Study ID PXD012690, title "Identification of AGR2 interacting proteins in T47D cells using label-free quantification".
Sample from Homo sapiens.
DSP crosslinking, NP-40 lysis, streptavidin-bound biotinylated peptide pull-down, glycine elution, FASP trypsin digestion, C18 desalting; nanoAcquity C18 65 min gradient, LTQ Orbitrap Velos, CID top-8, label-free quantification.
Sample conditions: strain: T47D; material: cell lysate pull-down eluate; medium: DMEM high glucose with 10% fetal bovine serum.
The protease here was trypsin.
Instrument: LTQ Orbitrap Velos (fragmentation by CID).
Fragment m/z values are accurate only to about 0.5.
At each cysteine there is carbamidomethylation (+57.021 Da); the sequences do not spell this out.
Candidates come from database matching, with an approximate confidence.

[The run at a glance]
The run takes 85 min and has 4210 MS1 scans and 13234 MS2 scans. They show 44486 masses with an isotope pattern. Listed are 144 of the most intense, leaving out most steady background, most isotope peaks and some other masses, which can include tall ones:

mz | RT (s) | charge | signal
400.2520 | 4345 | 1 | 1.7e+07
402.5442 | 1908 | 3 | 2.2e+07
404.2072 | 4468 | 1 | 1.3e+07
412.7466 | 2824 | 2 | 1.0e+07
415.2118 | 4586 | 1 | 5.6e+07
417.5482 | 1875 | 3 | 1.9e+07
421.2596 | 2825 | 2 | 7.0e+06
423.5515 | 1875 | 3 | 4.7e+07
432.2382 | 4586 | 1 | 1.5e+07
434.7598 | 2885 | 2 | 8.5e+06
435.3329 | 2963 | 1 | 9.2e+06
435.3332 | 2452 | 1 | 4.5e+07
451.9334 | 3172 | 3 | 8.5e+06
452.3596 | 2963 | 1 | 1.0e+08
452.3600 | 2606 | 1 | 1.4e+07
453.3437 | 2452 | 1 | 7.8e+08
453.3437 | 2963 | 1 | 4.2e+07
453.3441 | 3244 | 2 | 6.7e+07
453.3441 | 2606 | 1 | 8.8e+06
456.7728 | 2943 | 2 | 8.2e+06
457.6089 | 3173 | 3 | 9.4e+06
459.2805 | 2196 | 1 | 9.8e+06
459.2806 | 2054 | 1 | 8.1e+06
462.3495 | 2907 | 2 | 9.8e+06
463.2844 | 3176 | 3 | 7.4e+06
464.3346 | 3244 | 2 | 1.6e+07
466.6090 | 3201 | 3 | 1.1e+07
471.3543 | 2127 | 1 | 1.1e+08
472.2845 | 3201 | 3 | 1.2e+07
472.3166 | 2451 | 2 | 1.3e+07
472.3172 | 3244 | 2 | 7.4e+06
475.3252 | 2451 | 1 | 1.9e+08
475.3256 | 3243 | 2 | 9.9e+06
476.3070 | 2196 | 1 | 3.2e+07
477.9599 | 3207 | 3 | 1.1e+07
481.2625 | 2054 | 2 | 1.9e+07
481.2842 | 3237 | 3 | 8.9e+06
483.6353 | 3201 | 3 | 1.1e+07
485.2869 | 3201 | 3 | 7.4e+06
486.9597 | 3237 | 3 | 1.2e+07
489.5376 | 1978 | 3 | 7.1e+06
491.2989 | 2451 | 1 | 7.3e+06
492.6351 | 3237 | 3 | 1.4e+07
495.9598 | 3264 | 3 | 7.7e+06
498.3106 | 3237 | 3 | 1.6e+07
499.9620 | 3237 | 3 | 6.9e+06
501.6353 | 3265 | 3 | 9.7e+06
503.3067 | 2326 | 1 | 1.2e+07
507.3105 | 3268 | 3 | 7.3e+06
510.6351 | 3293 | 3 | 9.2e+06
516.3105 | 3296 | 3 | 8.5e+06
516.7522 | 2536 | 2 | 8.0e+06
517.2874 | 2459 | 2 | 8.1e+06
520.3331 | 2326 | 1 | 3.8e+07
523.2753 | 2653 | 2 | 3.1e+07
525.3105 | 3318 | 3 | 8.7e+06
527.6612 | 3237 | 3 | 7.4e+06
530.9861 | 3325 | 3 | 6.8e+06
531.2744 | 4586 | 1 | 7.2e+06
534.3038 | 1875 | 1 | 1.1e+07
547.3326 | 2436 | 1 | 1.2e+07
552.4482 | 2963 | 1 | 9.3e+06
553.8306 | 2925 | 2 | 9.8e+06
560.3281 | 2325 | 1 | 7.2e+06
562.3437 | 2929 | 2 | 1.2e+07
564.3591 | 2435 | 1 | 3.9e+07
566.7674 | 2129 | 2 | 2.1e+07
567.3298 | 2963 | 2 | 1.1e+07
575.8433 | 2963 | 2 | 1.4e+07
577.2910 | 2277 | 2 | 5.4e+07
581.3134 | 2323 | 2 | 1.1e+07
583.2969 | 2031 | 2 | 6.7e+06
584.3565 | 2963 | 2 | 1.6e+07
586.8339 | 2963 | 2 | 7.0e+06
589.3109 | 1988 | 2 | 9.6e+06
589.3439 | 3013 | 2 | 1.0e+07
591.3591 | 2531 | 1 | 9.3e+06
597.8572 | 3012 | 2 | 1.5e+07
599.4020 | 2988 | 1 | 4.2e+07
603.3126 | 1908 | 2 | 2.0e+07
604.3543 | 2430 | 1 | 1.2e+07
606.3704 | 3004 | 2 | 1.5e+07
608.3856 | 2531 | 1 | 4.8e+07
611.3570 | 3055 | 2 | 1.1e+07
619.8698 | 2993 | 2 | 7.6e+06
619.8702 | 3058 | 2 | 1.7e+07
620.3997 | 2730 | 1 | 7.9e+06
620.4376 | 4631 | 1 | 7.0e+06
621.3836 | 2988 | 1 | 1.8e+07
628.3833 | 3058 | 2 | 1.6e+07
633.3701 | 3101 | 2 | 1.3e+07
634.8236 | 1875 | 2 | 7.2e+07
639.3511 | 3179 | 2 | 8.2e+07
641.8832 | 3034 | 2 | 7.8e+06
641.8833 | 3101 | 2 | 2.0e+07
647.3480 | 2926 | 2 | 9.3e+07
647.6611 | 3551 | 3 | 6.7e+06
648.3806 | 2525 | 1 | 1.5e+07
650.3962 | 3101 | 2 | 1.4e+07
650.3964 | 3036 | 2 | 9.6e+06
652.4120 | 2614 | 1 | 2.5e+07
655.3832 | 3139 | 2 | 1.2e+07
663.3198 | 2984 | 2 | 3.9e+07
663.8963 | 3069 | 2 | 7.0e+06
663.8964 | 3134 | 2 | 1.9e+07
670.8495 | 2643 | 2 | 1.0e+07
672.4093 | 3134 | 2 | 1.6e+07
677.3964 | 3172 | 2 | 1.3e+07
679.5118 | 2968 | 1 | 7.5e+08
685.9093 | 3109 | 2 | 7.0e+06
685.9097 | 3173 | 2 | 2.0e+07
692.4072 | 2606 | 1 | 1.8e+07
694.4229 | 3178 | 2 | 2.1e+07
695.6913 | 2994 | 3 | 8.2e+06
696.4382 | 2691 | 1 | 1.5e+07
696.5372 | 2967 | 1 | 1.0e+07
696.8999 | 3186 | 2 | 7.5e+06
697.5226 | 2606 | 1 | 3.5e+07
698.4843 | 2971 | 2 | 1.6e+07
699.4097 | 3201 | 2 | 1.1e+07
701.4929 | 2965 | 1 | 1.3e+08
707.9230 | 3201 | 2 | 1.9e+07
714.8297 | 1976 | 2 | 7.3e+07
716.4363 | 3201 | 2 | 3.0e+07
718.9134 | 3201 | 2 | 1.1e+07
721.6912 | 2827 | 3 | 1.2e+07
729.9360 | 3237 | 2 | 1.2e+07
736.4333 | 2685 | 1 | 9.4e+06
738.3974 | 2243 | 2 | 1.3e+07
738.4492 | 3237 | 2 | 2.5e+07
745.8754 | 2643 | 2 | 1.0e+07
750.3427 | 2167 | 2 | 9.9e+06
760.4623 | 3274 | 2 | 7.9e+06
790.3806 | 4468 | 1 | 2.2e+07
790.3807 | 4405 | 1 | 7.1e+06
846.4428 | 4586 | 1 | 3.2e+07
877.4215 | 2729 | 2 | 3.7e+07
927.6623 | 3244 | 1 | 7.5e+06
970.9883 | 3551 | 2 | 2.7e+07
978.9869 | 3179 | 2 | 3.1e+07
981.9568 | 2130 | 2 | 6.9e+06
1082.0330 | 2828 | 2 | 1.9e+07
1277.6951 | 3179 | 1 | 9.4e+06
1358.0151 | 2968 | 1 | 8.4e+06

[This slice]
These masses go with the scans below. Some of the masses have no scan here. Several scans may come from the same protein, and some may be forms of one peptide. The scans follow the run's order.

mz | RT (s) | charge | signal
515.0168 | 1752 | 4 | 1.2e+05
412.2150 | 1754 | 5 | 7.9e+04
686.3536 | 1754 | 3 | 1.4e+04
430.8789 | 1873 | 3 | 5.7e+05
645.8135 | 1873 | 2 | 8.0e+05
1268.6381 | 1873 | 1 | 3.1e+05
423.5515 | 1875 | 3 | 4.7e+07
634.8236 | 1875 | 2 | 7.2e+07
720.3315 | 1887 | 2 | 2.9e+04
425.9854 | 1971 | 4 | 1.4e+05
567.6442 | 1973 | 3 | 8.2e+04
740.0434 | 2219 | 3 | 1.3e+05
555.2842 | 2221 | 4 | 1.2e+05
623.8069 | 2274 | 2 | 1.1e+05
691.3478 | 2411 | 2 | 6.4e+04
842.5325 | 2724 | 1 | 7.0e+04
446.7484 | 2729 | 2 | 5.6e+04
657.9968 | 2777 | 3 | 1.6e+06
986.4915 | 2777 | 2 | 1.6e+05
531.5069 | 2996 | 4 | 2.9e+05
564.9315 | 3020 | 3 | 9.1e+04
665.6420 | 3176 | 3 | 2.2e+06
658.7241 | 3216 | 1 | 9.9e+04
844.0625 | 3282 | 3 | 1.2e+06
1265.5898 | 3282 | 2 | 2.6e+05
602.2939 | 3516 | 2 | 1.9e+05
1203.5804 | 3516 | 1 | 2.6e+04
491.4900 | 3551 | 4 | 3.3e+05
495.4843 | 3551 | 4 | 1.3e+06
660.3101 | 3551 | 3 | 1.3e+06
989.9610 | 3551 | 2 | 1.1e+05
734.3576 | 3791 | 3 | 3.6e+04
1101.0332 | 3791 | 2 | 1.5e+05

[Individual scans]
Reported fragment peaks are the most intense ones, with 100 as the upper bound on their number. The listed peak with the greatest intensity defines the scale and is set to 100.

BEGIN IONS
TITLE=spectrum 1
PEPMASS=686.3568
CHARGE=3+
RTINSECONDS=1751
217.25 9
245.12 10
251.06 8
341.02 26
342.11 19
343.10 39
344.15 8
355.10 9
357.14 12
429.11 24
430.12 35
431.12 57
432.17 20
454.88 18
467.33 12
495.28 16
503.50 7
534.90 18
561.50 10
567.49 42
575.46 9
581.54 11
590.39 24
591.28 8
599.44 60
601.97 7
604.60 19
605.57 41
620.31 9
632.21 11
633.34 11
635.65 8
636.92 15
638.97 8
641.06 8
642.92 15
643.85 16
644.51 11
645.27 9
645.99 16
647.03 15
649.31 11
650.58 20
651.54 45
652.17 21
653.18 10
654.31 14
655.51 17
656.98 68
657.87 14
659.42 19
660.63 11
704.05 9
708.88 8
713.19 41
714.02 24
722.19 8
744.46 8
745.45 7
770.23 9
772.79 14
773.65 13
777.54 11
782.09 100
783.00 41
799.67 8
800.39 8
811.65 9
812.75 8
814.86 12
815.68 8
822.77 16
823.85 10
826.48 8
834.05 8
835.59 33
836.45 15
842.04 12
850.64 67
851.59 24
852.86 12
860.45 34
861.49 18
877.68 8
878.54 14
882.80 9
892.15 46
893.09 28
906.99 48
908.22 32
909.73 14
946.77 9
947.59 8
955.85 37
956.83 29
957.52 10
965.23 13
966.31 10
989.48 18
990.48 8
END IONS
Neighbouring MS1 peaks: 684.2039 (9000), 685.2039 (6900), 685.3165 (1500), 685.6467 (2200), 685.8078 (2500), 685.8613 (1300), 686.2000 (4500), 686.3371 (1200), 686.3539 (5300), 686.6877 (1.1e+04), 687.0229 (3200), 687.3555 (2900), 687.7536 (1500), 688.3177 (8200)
Explained peaks:
811.65 y7
454.88 y8++
534.90 y9++
599.44 y10++
656.98 y11++
713.19 y12++
782.09 y13++
850.64 y14++
567.49 y14+++
906.99 y15++
245.12 b2
632.21 b5
860.45 b7
431.12 b7++
989.48 b8
575.46 b9++
835.59 b14++
892.15 b15++
955.85 b16++
495.28 b4 or b8++
861.49 b7 iso1
990.48 b8 iso1
Possible identities:
- MIIHHLDECPHSQALKK: 0.99
Source protein: Anterior gradient protein 2 homolog (AGR2, O95994)

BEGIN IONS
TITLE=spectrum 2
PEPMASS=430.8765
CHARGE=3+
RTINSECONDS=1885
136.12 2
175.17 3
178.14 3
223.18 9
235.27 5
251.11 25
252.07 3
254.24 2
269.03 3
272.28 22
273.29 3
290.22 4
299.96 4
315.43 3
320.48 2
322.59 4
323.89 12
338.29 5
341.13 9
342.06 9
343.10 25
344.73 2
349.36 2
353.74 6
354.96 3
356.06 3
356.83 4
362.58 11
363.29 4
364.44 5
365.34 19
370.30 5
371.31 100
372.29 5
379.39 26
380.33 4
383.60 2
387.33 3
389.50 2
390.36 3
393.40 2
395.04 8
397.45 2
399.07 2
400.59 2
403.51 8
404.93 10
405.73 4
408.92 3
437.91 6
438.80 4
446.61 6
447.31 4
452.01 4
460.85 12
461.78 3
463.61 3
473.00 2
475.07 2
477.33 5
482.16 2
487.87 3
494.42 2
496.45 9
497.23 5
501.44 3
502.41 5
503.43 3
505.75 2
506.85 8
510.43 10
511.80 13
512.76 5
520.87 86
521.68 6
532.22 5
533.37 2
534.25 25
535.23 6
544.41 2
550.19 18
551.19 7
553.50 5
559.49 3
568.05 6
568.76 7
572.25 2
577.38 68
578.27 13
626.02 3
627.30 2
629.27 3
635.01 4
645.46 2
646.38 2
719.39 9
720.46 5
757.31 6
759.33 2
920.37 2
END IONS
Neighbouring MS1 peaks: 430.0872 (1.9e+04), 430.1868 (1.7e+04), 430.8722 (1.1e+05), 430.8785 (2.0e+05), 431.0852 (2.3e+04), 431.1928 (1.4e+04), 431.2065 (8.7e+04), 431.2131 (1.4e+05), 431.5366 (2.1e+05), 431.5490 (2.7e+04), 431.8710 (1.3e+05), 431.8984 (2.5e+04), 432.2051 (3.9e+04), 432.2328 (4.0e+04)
Explained peaks:
175.17 y1
272.28 y2
371.31 y3
534.25 y4
719.39 y6
520.87 y9++
577.38 y10++
251.11 b2
338.29 b3
572.25 b5
629.27 b6
757.31 b7
379.39 b7++
920.37 b8
460.85 b8++
510.43 b9++
511.80 y9-H2O++
223.18 a2
136.12 Y immonium
372.29 y3 iso1
535.23 y4 iso1
720.46 y6 iso1
Possible identities:
- HLSPDGQYVPR with a sodium ion in place of a proton (+21.982 Da) (unlocalised): 0.90
Source protein: Anterior gradient protein 2 homolog (AGR2, O95994)

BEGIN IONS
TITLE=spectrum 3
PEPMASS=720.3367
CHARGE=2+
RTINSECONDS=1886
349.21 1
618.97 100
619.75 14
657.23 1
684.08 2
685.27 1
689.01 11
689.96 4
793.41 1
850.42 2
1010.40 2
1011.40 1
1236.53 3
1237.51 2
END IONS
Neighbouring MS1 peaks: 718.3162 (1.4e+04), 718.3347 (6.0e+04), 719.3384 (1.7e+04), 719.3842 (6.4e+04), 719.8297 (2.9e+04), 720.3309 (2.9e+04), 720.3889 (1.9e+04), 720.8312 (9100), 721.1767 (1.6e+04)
Explained peaks:
1236.53 y11
618.97 y11++
1237.51 y11 iso1
Possible identities:
- TTPECGPTGYVEK at M+1: 0.85
Source protein: Protein JTB (JTB, O76095)

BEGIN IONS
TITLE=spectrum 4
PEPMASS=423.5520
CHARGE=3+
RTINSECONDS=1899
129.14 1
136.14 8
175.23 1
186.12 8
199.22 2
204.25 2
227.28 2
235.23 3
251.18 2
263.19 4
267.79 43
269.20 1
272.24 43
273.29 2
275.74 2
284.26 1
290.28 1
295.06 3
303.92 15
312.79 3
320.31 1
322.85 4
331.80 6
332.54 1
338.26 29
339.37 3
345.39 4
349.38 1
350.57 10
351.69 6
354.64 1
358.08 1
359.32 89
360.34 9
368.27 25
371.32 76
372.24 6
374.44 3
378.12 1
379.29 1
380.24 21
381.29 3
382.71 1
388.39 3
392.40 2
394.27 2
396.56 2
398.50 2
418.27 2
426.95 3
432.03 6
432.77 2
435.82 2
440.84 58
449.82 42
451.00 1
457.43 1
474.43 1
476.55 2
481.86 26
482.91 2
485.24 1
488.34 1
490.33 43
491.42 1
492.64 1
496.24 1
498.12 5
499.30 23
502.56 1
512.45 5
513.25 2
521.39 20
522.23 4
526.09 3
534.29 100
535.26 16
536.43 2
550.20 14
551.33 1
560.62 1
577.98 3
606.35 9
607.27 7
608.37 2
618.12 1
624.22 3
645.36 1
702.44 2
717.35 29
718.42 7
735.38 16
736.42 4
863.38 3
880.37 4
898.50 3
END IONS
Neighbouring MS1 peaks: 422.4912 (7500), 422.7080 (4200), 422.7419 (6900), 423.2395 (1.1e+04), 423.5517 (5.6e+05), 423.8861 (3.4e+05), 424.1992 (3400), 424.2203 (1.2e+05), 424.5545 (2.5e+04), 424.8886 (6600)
Compared with scan 2, this peptide measures about 21.97 Da lighter. The peaks in common include scan 2's b2, b3, y2, y3 and y4. Shifted by that mass, divided by the ion's charge: scan 2's b5 to 550.20, b7 to 735.38, b7++ to 368.27, b8 to 898.50, b8++ to 449.82.
Explained peaks:
272.24 y2
371.32 y3
186.12 y3++
534.29 y4
267.79 y4++
331.80 y5++
251.18 b2
338.26 b3
550.20 b5
735.38 b7
368.27 b7++
898.50 b8
449.82 b8++
499.30 b9++
717.35 b7-H2O
359.32 b7-H2O++
440.84 b8-H2O++
490.33 b9-H2O++
136.14 Y immonium
372.24 y3 iso1
535.26 y4 iso1
551.33 b5 iso1
718.42 b7-H2O iso1
736.42 b7 iso1
Possible identities:
- HLSPDGQYVPR: 0.99
Source protein: Anterior gradient protein 2 homolog (AGR2, O95994)

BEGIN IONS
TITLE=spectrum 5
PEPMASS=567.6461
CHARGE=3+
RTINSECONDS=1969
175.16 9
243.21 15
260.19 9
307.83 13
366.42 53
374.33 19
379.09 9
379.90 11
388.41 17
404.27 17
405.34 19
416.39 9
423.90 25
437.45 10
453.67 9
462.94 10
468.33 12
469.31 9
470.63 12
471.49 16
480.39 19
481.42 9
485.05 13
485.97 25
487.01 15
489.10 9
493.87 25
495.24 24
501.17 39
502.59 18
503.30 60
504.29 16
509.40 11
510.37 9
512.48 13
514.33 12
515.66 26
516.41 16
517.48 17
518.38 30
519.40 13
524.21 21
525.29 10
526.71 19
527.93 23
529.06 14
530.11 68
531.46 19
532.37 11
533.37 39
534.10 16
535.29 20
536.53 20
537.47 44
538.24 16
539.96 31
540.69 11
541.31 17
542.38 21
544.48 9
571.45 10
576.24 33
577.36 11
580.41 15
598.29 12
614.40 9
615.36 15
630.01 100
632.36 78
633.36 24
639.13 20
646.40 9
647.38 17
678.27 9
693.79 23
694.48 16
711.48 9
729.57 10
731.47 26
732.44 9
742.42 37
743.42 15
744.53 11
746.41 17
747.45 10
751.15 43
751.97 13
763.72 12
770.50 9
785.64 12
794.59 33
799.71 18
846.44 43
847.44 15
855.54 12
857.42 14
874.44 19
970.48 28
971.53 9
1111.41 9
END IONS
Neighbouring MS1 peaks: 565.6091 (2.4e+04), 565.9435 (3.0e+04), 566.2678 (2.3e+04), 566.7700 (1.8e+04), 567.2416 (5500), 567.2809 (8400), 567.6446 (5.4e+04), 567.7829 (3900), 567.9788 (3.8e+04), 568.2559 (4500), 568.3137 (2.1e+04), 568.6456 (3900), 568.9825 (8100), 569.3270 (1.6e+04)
Explained peaks:
175.16 y1
374.33 y3
503.30 y4
632.36 y5
731.47 y6
366.42 y6++
846.44 y7
423.90 y7++
480.39 y8++
580.41 y10++
630.01 y11++
751.15 y13++
501.17 y13+++
794.59 y14++
530.11 y14+++
542.38 b5
742.42 b7
855.54 b8
970.48 b9
485.97 b9++
535.29 b10++
615.36 y5-NH3
504.29 y4 iso1
633.36 y5 iso1
732.44 y6 iso1
743.42 b7 iso1
847.44 y7 iso1
971.53 b9 iso1
Possible identities:
- LSNKVEAIDVEEAKR: 0.99
Source protein: DNA replication licensing factor MCM4 (MCM4, P33991)

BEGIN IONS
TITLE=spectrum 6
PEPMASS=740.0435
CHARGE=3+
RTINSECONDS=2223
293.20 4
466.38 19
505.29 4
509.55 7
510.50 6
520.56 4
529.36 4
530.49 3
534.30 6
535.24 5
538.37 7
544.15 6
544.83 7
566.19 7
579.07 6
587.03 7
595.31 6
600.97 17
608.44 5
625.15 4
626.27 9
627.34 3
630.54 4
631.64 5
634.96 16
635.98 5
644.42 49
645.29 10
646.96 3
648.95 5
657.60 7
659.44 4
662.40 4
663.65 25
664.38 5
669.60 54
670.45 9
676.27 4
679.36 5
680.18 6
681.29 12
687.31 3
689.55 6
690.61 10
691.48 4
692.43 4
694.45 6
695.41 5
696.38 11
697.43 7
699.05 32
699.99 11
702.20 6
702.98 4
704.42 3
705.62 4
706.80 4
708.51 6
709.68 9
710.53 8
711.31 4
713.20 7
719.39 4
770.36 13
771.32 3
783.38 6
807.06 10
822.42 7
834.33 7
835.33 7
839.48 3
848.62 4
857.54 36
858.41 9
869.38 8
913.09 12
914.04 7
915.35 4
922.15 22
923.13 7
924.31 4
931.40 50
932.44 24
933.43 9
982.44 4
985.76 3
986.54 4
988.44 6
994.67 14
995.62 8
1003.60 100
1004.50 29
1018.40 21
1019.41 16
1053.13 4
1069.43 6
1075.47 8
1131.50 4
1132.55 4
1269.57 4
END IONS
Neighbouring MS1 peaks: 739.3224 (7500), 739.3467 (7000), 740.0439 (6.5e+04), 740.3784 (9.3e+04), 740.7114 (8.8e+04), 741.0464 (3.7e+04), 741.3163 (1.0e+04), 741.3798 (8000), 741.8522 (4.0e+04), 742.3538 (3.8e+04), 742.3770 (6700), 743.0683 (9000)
Explained peaks:
534.30 y4
662.40 y5
719.39 y6
931.40 y8
1018.40 y9
1131.50 y10
634.96 y11++
699.05 y12++
807.06 y14++
857.54 y15++
922.15 y16++
1003.60 y17++
669.60 y17+++
1053.13 y18++
505.29 b4
822.42 b7
600.97 b10++
913.09 y16-H2O++
994.67 y17-H2O++
466.38 y8++ or y12+++
644.42 b11++ or y5-H2O
770.36 b14-NH3++ or b14-H2O++
1019.41 y9 iso1
1132.55 y10 iso1
Possible identities:
- LVYETTDKHLSPDGQYVPR: 0.99
Source protein: Anterior gradient protein 2 homolog (AGR2, O95994)

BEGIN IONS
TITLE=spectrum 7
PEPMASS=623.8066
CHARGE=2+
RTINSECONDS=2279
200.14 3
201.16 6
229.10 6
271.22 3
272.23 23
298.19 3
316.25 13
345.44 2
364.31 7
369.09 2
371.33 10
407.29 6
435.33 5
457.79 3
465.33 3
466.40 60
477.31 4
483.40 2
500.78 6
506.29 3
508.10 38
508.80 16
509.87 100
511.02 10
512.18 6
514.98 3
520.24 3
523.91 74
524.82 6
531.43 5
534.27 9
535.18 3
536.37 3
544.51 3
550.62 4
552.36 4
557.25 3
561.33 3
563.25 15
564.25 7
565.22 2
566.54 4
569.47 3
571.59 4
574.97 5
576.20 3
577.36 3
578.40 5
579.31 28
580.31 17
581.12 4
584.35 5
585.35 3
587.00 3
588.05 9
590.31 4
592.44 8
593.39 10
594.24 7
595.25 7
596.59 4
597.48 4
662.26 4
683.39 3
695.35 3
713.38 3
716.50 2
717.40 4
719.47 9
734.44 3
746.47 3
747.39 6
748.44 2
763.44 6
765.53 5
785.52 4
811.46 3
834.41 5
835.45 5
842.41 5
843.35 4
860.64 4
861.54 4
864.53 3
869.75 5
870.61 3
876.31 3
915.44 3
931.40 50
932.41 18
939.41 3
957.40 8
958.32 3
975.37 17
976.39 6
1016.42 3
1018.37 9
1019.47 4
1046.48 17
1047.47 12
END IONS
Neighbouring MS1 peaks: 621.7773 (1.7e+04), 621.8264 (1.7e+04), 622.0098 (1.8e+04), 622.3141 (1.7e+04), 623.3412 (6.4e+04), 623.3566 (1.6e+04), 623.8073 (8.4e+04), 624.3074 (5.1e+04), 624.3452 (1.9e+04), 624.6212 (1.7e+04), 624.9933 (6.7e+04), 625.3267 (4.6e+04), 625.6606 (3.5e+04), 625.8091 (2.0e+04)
Explained peaks:
272.23 y2
371.33 y3
534.27 y4
719.47 y6
834.41 y7
931.40 y8
466.40 y8++
1018.37 y9
509.87 y9++
229.10 b2
316.25 b3
713.38 b7
876.31 b8
975.37 b9
298.19 b3-H2O
695.35 b7-H2O
957.40 b9-H2O
201.16 a2
535.18 y4 iso1
932.41 y8 iso1
976.39 b9 iso1
1019.47 y9 iso1
Possible identities:
- N(+0.98)LSPDGQYVPR: 0.95
Source protein: Anterior gradient protein 3 (AGR3, Q8TD06)

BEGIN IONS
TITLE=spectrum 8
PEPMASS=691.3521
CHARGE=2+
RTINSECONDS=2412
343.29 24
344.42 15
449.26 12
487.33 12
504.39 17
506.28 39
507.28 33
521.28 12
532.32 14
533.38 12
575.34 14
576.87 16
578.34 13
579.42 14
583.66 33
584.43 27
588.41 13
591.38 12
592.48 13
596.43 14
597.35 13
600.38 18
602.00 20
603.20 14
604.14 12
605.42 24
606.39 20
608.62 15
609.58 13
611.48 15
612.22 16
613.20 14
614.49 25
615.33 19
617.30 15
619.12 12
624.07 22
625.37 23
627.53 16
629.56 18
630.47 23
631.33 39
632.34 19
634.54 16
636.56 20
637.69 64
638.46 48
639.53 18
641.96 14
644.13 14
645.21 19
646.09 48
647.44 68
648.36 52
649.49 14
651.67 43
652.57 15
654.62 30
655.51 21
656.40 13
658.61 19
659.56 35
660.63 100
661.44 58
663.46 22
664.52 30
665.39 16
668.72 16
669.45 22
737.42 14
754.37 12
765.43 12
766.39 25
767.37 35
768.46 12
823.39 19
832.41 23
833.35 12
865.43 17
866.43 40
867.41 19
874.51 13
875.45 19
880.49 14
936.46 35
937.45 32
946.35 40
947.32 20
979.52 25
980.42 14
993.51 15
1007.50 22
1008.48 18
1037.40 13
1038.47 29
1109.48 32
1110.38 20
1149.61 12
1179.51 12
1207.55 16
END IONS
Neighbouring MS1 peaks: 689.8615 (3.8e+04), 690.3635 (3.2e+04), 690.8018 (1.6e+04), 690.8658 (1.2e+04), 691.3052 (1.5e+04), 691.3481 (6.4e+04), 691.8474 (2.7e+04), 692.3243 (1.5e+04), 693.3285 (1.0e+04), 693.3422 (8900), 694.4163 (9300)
Explained peaks:
875.45 y7
993.51 b10
1207.55 b12
645.21 b7-H2O
Possible identities:
- MGSGSSRSSRTLR: 0.45
- MFREGRTETVR: 0.10
The evidence is split between these peptides.

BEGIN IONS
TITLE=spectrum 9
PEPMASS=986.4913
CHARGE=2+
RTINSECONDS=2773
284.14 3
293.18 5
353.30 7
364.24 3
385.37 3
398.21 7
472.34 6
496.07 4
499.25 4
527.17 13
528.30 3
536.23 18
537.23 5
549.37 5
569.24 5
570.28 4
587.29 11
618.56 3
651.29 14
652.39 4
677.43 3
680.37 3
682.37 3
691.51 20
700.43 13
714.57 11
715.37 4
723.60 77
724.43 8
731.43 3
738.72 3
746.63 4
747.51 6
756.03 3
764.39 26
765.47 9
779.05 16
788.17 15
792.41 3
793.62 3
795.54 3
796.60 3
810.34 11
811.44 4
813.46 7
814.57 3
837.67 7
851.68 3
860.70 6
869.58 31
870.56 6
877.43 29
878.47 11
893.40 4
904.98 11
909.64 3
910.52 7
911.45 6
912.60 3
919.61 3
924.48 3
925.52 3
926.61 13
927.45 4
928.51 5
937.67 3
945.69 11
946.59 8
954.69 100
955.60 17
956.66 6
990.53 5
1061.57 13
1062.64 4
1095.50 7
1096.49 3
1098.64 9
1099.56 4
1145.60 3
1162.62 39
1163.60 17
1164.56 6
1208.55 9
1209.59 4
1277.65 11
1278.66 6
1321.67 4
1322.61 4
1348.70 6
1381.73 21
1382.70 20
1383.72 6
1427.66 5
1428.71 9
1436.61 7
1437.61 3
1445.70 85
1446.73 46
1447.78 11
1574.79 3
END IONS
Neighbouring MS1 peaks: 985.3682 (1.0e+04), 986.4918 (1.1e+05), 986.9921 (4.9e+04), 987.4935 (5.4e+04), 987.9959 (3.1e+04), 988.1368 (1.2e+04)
Explained peaks:
536.23 y4
651.29 y5
764.39 y6
877.43 y7
990.53 y8
1061.57 y9
1162.62 y10
1277.65 y11
1348.70 y12
1445.70 y13
723.60 y13++
1574.79 y14
788.17 y14++
869.58 y15++
904.98 y16++
398.21 b3
527.17 b4
810.34 b7
1095.50 b10
1208.55 b11
1321.67 b12
1436.61 b13
1145.60 y10-NH3
1427.66 y13-H2O
1428.71 y13-NH3
714.57 y13-H2O++
779.05 y14-H2O++
792.41 b7-H2O
893.40 b8-H2O
499.25 a4
528.30 b4 iso1
537.23 y4 iso1
652.39 y5 iso1
765.47 y6 iso1
811.44 b7 iso1
878.47 y7 iso1
1062.64 y9 iso1
1096.49 b10 iso1
1163.60 y10 iso1
1209.59 b11 iso1
1278.66 y11 iso1
1437.61 b13 iso1
1446.73 y13 iso1
Possible identities:
- YAYEPADTALLLDNM(+15.99)KK: 0.99
Source protein: Anterior gradient protein 2 homolog (AGR2, O95994)

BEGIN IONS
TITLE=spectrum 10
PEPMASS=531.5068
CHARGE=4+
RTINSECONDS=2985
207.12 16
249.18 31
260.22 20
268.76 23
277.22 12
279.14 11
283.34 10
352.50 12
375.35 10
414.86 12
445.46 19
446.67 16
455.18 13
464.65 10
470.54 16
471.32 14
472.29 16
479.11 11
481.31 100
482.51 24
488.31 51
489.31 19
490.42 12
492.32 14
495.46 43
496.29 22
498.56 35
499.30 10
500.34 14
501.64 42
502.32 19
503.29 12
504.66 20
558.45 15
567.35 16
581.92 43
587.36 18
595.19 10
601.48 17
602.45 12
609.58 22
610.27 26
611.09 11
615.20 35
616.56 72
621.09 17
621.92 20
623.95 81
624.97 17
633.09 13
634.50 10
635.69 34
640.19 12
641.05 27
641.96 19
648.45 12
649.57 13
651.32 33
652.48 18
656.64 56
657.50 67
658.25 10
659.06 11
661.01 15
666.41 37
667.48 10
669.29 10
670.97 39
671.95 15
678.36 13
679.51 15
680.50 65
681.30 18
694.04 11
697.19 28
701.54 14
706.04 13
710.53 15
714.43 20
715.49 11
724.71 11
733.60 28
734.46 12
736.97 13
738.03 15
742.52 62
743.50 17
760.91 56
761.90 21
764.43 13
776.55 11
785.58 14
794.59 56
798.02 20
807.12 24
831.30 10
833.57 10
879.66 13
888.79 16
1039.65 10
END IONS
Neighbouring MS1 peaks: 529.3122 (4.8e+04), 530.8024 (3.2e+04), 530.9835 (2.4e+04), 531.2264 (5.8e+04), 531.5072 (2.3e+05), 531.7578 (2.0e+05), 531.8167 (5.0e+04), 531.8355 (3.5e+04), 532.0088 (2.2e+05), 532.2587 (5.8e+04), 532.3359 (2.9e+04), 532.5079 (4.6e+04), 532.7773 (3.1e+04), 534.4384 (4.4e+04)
Explained peaks:
651.32 y5
764.43 y6
581.92 y10++
658.25 y11++
694.04 y12++
742.52 y13++
495.46 y13+++
807.12 y14++
616.56 y16+++
670.97 y17+++
277.22 b2
640.19 b5
567.35 b10++
623.95 b11++
680.50 b12++
736.97 b13++
794.59 b14++
249.18 a2
652.48 y5 iso1
Possible identities:
- LYAYEPADTALLLDNM(+15.99)KK with a calcium ion in place of two protons (+37.947 Da); the site is not settled: 0.90
Source protein: Anterior gradient protein 2 homolog (AGR2, O95994)

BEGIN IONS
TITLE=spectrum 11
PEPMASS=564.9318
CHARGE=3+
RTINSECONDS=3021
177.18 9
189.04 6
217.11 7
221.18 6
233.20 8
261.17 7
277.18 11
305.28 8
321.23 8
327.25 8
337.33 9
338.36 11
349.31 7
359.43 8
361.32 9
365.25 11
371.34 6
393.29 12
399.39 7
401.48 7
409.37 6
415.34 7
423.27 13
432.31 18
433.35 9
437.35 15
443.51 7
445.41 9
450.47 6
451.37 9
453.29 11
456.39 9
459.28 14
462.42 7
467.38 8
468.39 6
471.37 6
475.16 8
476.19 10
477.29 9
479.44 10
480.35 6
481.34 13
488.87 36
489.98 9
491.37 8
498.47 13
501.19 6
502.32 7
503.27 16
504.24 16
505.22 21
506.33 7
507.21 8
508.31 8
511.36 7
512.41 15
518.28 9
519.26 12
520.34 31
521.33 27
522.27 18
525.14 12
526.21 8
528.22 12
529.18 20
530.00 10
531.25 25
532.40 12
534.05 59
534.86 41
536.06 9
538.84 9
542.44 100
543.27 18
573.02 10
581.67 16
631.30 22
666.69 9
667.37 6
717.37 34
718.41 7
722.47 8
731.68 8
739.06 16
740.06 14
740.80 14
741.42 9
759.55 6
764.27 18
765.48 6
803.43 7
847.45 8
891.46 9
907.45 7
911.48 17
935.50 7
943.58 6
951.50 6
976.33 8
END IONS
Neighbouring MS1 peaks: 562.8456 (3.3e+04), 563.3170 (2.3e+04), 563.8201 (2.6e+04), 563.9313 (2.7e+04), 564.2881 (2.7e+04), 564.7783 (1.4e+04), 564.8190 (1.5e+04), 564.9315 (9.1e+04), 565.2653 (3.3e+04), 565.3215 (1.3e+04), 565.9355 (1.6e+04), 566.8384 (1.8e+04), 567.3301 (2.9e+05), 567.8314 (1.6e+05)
Explained peaks:
361.32 y2
432.31 y3
531.25 y4
717.37 y5
525.14 y8++
740.80 y13++
453.29 b9++
976.33 b10
488.87 b10++
581.67 b11++
666.69 b13++
718.41 y5 iso1
Possible identities:
- IVSDGN(+0.98)GM(+15.99)NAWVAWR: 0.75
Source protein: Lysozyme C (LYZ, P00698, Gallus gallus), a common contaminant, if the peptide is right

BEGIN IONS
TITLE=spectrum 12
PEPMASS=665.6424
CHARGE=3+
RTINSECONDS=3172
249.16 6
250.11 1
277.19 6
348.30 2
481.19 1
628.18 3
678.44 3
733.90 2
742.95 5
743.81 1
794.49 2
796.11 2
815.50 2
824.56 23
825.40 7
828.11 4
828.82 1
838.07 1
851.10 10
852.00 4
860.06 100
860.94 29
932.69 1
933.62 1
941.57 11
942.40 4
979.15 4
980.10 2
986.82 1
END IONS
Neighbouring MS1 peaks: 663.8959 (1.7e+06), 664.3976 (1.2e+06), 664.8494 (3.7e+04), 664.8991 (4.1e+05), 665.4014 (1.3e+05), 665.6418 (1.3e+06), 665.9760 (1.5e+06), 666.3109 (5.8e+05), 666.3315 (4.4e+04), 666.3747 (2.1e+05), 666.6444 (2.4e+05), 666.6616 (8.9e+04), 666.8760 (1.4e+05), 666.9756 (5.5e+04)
Explained peaks:
742.95 y13++
824.56 y14++
860.06 y15++
941.57 y16++
678.44 b5
851.10 y15-H2O++
249.16 a2
Possible identities:
- LYAYEPADTALLLDNM(+15.99)K with a calcium ion in place of two protons (+37.947 Da) (unlocalised): 0.40
Source protein: Anterior gradient protein 2 homolog (AGR2, O95994), if the peptide is right

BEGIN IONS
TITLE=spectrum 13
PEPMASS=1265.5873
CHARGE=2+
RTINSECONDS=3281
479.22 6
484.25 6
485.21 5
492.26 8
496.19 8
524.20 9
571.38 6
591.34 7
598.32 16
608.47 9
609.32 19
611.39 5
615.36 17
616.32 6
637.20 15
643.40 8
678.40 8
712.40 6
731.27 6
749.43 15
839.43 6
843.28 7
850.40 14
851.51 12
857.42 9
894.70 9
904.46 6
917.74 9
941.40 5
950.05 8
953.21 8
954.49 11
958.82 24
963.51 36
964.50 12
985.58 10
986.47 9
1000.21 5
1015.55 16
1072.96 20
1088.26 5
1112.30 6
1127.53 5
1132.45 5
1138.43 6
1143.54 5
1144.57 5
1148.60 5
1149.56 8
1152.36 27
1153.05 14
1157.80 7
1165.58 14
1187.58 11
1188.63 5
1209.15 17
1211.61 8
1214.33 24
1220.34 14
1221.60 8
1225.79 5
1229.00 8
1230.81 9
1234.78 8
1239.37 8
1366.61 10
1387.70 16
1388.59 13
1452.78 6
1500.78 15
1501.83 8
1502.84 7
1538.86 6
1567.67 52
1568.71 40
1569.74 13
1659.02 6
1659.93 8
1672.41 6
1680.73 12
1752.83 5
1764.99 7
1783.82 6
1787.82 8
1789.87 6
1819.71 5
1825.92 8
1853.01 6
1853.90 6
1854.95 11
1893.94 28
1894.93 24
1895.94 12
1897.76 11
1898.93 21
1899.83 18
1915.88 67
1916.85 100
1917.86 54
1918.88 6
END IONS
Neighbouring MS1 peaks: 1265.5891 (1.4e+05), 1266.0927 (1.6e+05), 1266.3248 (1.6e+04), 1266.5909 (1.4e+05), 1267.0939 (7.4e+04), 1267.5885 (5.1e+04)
Explained peaks:
492.26 y4
591.34 y5
678.40 y6
749.43 y7
850.40 y8
963.51 y9
1187.58 y11
1387.70 y13
1500.78 y14
1915.88 y18
1152.36 y21++
615.36 b5
712.40 b6
1143.54 b10
1567.67 b14
1680.73 b15
1853.01 b17
1898.93 y18-NH3
484.25 b4-H2O
598.32 b5-NH3
941.40 b8-H2O
616.32 b5 iso1
964.50 y9 iso1
1188.63 y11 iso1
1388.59 y13 iso1
1501.83 y14 iso1
1568.71 b14 iso1
1853.90 b17 iso1
1899.83 y18-NH3 iso1
Possible identities:
- NLCNIPCSALLSSDITASVNCAK plus a sodium ion in place of a proton (+21.982 Da), site not determined: 0.90
Source protein: Lysozyme C (LYZ, P00698, Gallus gallus), a common contaminant

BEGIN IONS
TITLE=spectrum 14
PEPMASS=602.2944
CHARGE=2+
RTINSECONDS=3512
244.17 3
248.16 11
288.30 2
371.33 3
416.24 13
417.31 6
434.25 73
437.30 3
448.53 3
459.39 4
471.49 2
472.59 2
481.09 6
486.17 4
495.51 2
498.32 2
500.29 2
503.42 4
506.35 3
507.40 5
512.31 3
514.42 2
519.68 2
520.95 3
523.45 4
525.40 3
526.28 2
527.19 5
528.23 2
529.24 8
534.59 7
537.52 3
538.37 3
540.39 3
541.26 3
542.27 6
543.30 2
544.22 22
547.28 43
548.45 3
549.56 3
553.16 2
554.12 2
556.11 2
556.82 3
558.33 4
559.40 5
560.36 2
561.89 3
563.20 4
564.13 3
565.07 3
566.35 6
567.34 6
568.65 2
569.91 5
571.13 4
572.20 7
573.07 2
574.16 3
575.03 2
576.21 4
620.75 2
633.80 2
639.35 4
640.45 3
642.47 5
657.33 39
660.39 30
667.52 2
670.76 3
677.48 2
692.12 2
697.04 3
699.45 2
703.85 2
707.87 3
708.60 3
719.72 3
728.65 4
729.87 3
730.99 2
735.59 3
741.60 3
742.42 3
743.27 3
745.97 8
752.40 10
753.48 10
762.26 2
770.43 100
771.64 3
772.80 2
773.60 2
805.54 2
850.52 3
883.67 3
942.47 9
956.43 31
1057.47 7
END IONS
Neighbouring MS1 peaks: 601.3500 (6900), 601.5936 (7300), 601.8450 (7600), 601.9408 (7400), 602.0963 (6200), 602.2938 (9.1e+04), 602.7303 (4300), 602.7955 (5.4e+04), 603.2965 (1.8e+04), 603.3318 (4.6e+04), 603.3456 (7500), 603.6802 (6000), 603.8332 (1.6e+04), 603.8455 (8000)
Explained peaks:
248.16 y2
434.25 y3
547.28 y4
660.39 y5
244.17 b2
544.22 b5
657.33 b6
770.43 b7
956.43 b8
1057.47 b9
529.24 y4-H2O
942.47 y8-H2O
527.19 b5-NH3
639.35 b6-H2O
752.40 b7-H2O
416.24 b4 or y3-H2O
528.23 b5-NH3 iso1
548.45 y4 iso1
Possible identities:
- GWGDQLIWTQ: 0.99
Source protein: Anterior gradient protein 2 homolog (AGR2, O95994)

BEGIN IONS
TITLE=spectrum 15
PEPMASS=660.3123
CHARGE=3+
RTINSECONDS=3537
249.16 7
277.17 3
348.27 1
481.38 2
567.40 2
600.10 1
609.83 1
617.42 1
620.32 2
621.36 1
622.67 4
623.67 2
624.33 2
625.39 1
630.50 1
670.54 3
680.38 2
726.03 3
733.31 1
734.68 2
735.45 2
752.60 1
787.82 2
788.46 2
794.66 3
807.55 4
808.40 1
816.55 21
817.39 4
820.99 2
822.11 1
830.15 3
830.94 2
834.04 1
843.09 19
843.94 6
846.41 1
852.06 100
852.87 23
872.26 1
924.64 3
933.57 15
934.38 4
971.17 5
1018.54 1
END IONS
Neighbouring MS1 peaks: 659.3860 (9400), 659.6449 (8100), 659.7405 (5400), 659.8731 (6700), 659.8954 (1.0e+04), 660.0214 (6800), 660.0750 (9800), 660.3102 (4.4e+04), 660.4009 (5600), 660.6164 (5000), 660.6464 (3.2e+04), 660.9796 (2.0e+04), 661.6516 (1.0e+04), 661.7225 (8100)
Explained peaks: no assignments
Possible identities: no confident match

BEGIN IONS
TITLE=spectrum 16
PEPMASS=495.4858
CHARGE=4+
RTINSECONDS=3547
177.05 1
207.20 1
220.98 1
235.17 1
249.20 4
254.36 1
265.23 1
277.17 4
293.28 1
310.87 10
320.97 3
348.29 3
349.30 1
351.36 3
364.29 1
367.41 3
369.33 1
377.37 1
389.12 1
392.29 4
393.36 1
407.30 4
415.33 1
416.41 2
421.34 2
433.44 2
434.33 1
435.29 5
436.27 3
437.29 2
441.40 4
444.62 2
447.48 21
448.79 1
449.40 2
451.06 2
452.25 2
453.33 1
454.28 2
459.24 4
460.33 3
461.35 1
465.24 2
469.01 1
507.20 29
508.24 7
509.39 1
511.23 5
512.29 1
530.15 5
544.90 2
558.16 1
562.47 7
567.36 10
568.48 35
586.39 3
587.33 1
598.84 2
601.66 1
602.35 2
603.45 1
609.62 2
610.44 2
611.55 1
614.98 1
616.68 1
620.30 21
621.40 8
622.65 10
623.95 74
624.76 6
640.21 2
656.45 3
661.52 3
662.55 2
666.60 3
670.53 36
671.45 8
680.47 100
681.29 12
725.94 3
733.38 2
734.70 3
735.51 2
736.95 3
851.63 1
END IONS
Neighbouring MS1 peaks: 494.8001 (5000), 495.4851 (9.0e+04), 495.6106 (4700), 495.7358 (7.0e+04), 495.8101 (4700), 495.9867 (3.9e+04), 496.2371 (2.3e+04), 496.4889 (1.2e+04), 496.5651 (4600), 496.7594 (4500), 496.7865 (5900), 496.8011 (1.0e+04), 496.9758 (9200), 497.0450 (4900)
Against scan 10, this peptide measures about 144.08 Da lighter. Shared peaks include scan 10's b2, b10++, b11++, b12++ and b13++. Shifted by that mass, divided by the ion's charge: that scan's y5 to 507.20 (y4 here), y6 to 620.30 (y5 here), y11++ to 586.39 (y10++ here), y13++ to 670.53 (y12++ here).
Explained peaks:
392.29 y3
507.20 y4
620.30 y5
310.87 y5++
733.38 y6
459.24 y8++
586.39 y10++
670.53 y12++
277.17 b2
348.29 b3
511.23 b4
567.36 b10++
623.95 b11++
680.47 b12++
736.95 b13++
249.20 a2
393.36 y3 iso1
508.24 y4 iso1
512.29 b4 iso1
621.40 y5 iso1
Possible identities:
- LYAYEPADTALLLDNMK and a calcium ion in place of two protons (+37.947 Da), position not fixed by the fragments: 0.90
Source protein: Anterior gradient protein 2 homolog (AGR2, O95994)

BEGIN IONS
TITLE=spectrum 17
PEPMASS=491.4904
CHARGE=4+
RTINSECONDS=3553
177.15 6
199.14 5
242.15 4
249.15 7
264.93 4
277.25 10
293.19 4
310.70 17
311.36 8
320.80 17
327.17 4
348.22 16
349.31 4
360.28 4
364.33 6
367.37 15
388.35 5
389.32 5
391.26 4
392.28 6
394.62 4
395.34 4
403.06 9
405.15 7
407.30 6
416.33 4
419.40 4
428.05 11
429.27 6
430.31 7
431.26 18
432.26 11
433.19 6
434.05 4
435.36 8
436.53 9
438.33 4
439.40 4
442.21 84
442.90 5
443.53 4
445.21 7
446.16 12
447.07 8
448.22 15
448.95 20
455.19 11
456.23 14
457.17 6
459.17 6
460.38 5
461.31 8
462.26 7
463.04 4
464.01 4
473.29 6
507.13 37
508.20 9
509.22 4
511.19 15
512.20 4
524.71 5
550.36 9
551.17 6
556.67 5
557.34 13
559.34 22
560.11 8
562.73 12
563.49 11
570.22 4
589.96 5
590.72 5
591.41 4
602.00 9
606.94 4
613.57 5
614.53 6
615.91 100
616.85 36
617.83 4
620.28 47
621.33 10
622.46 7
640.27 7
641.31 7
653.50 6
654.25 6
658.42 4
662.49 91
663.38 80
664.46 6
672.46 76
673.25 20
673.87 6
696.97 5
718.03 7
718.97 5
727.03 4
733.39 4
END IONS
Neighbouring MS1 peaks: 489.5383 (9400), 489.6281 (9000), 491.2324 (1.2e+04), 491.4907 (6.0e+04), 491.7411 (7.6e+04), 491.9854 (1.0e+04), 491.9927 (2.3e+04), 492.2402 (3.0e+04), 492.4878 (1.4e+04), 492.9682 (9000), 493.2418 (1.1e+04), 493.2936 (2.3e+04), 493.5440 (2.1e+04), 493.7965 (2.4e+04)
Compared with scan 16, the neutral mass is about 15.98 Da lighter. Shared peaks include that scan's b2, b3, b4, y4, y5, y5++ and y6. Moved by the same mass, divided by the ion's charge: scan 16's b10++ to 559.34, b11++ to 615.91, b12++ to 672.46, y12++ to 662.49.
Explained peaks:
507.13 y4
620.28 y5
310.70 y5++
733.39 y6
367.37 y6++
662.49 y12++
277.25 b2
348.22 b3
511.19 b4
640.27 b5
559.34 b10++
615.91 b11++
672.46 b12++
550.36 b10-H2O++
508.20 y4 iso1
512.20 b4 iso1
621.33 y5 iso1
Possible identities:
- LYAYEPADTALLLDNMK, carrying a sodium ion in place of a proton (+21.982 Da) at an undetermined site: 0.90
Source protein: Anterior gradient protein 2 homolog (AGR2, O95994)

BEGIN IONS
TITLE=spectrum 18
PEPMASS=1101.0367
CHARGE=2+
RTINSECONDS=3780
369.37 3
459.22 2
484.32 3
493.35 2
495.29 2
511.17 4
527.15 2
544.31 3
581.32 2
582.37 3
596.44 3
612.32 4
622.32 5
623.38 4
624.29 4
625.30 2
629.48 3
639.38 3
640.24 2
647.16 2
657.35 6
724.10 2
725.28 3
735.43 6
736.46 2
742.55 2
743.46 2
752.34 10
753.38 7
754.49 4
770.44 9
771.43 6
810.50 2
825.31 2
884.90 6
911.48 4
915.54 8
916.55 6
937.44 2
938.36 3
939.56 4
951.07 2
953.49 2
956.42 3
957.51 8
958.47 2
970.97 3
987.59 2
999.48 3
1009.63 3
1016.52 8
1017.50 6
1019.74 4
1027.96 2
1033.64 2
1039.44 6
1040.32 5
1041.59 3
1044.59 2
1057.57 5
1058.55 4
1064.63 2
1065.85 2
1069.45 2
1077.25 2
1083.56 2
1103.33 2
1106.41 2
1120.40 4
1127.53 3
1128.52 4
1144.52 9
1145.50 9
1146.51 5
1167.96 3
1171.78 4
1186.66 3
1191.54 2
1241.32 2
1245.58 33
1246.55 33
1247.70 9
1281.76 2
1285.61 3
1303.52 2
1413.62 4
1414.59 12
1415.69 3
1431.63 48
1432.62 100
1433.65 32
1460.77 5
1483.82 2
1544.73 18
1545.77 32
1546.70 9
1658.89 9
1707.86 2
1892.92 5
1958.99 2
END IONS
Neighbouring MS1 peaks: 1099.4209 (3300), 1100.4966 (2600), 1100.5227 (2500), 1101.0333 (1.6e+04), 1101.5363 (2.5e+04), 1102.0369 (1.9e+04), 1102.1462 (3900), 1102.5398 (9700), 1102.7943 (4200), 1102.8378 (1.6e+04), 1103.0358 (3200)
Against scan 14, the neutral mass is about 997.48 Da heavier. Recurring here: that scan's b5, b6, b7, b8 and b9. Shifted by that mass: scan 14's y2 to 1245.58 (y10 here), y3 to 1431.63 (y11 here), y4 to 1544.73 (y12 here).
Explained peaks:
915.54 y7
1016.52 y8
1144.52 y9
1245.58 y10
1431.63 y11
1544.73 y12
951.07 y15++
544.31 b5
657.35 b6
770.44 b7
956.42 b8
1057.57 b9
1707.86 b14
735.43 y6-NH3
999.48 y8-NH3
1127.53 y9-NH3
1413.62 y11-H2O
1414.59 y11-NH3
527.15 b5-NH3
639.38 b6-H2O
938.36 b8-H2O
939.56 b8-NH3
1039.44 b9-H2O
1432.62 b12-NH3
752.34 y6 or b7-H2O
736.46 y6-NH3 iso1
916.55 y7 iso1
1017.50 y8 iso1
1058.55 b9 iso1
1246.55 y10 iso1
1415.69 y11-NH3 iso1
1433.65 b12-NH3 iso1
Possible identities:
- GWGDQLIWTQTYEEALYK: 0.99
Source protein: Anterior gradient protein 2 homolog (AGR2, O95994)

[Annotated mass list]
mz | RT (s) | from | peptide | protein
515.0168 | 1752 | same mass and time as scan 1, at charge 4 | MIIHHLDECPHSQALKK | AGR2
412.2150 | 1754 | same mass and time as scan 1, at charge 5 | MIIHHLDECPHSQALKK | AGR2
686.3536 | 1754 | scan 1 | MIIHHLDECPHSQALKK | AGR2
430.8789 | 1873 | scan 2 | HLSPDGQYVPR plus a sodium ion in place of a proton (+21.982 Da), site not determined | AGR2
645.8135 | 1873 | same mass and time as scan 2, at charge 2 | HLSPDGQYVPR and a sodium ion in place of a proton (+21.982 Da), position not fixed by the fragments | AGR2
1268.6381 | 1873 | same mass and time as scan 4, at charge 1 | HLSPDGQYVPR | AGR2
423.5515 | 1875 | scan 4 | HLSPDGQYVPR | AGR2
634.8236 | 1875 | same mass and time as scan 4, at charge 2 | HLSPDGQYVPR | AGR2
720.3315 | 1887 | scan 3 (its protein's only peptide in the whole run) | TTPECGPTGYVEK at M+1 | JTB (rests on one peptide)
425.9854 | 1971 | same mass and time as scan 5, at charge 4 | LSNKVEAIDVEEAKR | MCM4
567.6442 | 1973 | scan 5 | LSNKVEAIDVEEAKR | MCM4
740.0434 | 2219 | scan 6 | LVYETTDKHLSPDGQYVPR | AGR2
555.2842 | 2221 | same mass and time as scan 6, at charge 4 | LVYETTDKHLSPDGQYVPR | AGR2
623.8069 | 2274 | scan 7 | N(+0.98)LSPDGQYVPR | AGR3
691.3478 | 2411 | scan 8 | MGSGSSRSSRTLR (only a guess) | -
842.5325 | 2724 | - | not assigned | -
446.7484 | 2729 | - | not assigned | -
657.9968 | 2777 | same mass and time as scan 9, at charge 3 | YAYEPADTALLLDNM(+15.99)KK | AGR2
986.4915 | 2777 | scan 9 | YAYEPADTALLLDNM(+15.99)KK | AGR2
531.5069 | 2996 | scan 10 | LYAYEPADTALLLDNM(+15.99)KK with a calcium ion in place of two protons (+37.947 Da) (unlocalised) | AGR2
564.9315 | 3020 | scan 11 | IVSDGN(+0.98)GM(+15.99)NAWVAWR (uncertain) | LYZ of Gallus gallus, a contaminant, if the peptide is right
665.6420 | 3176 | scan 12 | LYAYEPADTALLLDNM(+15.99)K with a calcium ion in place of two protons (+37.947 Da) (unlocalised) (only a guess) | AGR2, if the peptide is right
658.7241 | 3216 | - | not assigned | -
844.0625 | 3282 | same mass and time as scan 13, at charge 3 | NLCNIPCSALLSSDITASVNCAK and a sodium ion in place of a proton (+21.982 Da), position not fixed by the fragments | LYZ of Gallus gallus, a contaminant
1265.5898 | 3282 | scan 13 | NLCNIPCSALLSSDITASVNCAK, carrying a sodium ion in place of a proton (+21.982 Da) at an undetermined site | LYZ of Gallus gallus, a contaminant
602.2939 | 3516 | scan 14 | GWGDQLIWTQ | AGR2
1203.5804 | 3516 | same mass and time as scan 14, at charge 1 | GWGDQLIWTQ | AGR2
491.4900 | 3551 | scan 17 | LYAYEPADTALLLDNMK and a sodium ion in place of a proton (+21.982 Da), position not fixed by the fragments | AGR2
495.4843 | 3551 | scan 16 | LYAYEPADTALLLDNMK and a calcium ion in place of two protons (+37.947 Da), position not fixed by the fragments | AGR2
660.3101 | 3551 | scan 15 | not assigned | -
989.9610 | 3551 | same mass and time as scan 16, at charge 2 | LYAYEPADTALLLDNMK and a calcium ion in place of two protons (+37.947 Da), position not fixed by the fragments | AGR2
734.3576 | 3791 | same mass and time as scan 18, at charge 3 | GWGDQLIWTQTYEEALYK | AGR2
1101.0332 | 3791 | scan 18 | GWGDQLIWTQTYEEALYK | AGR2

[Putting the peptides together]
- Scans 1, 2, 4, 6, 9, 10, 14, 16, 17 and 18: 8 peptides of Anterior gradient protein 2 homolog (AGR2, O95994). These scans cover residues 47-64, 73-89, 109-127 and 149-166 of its 175 residues. Scan 12 may belong here too.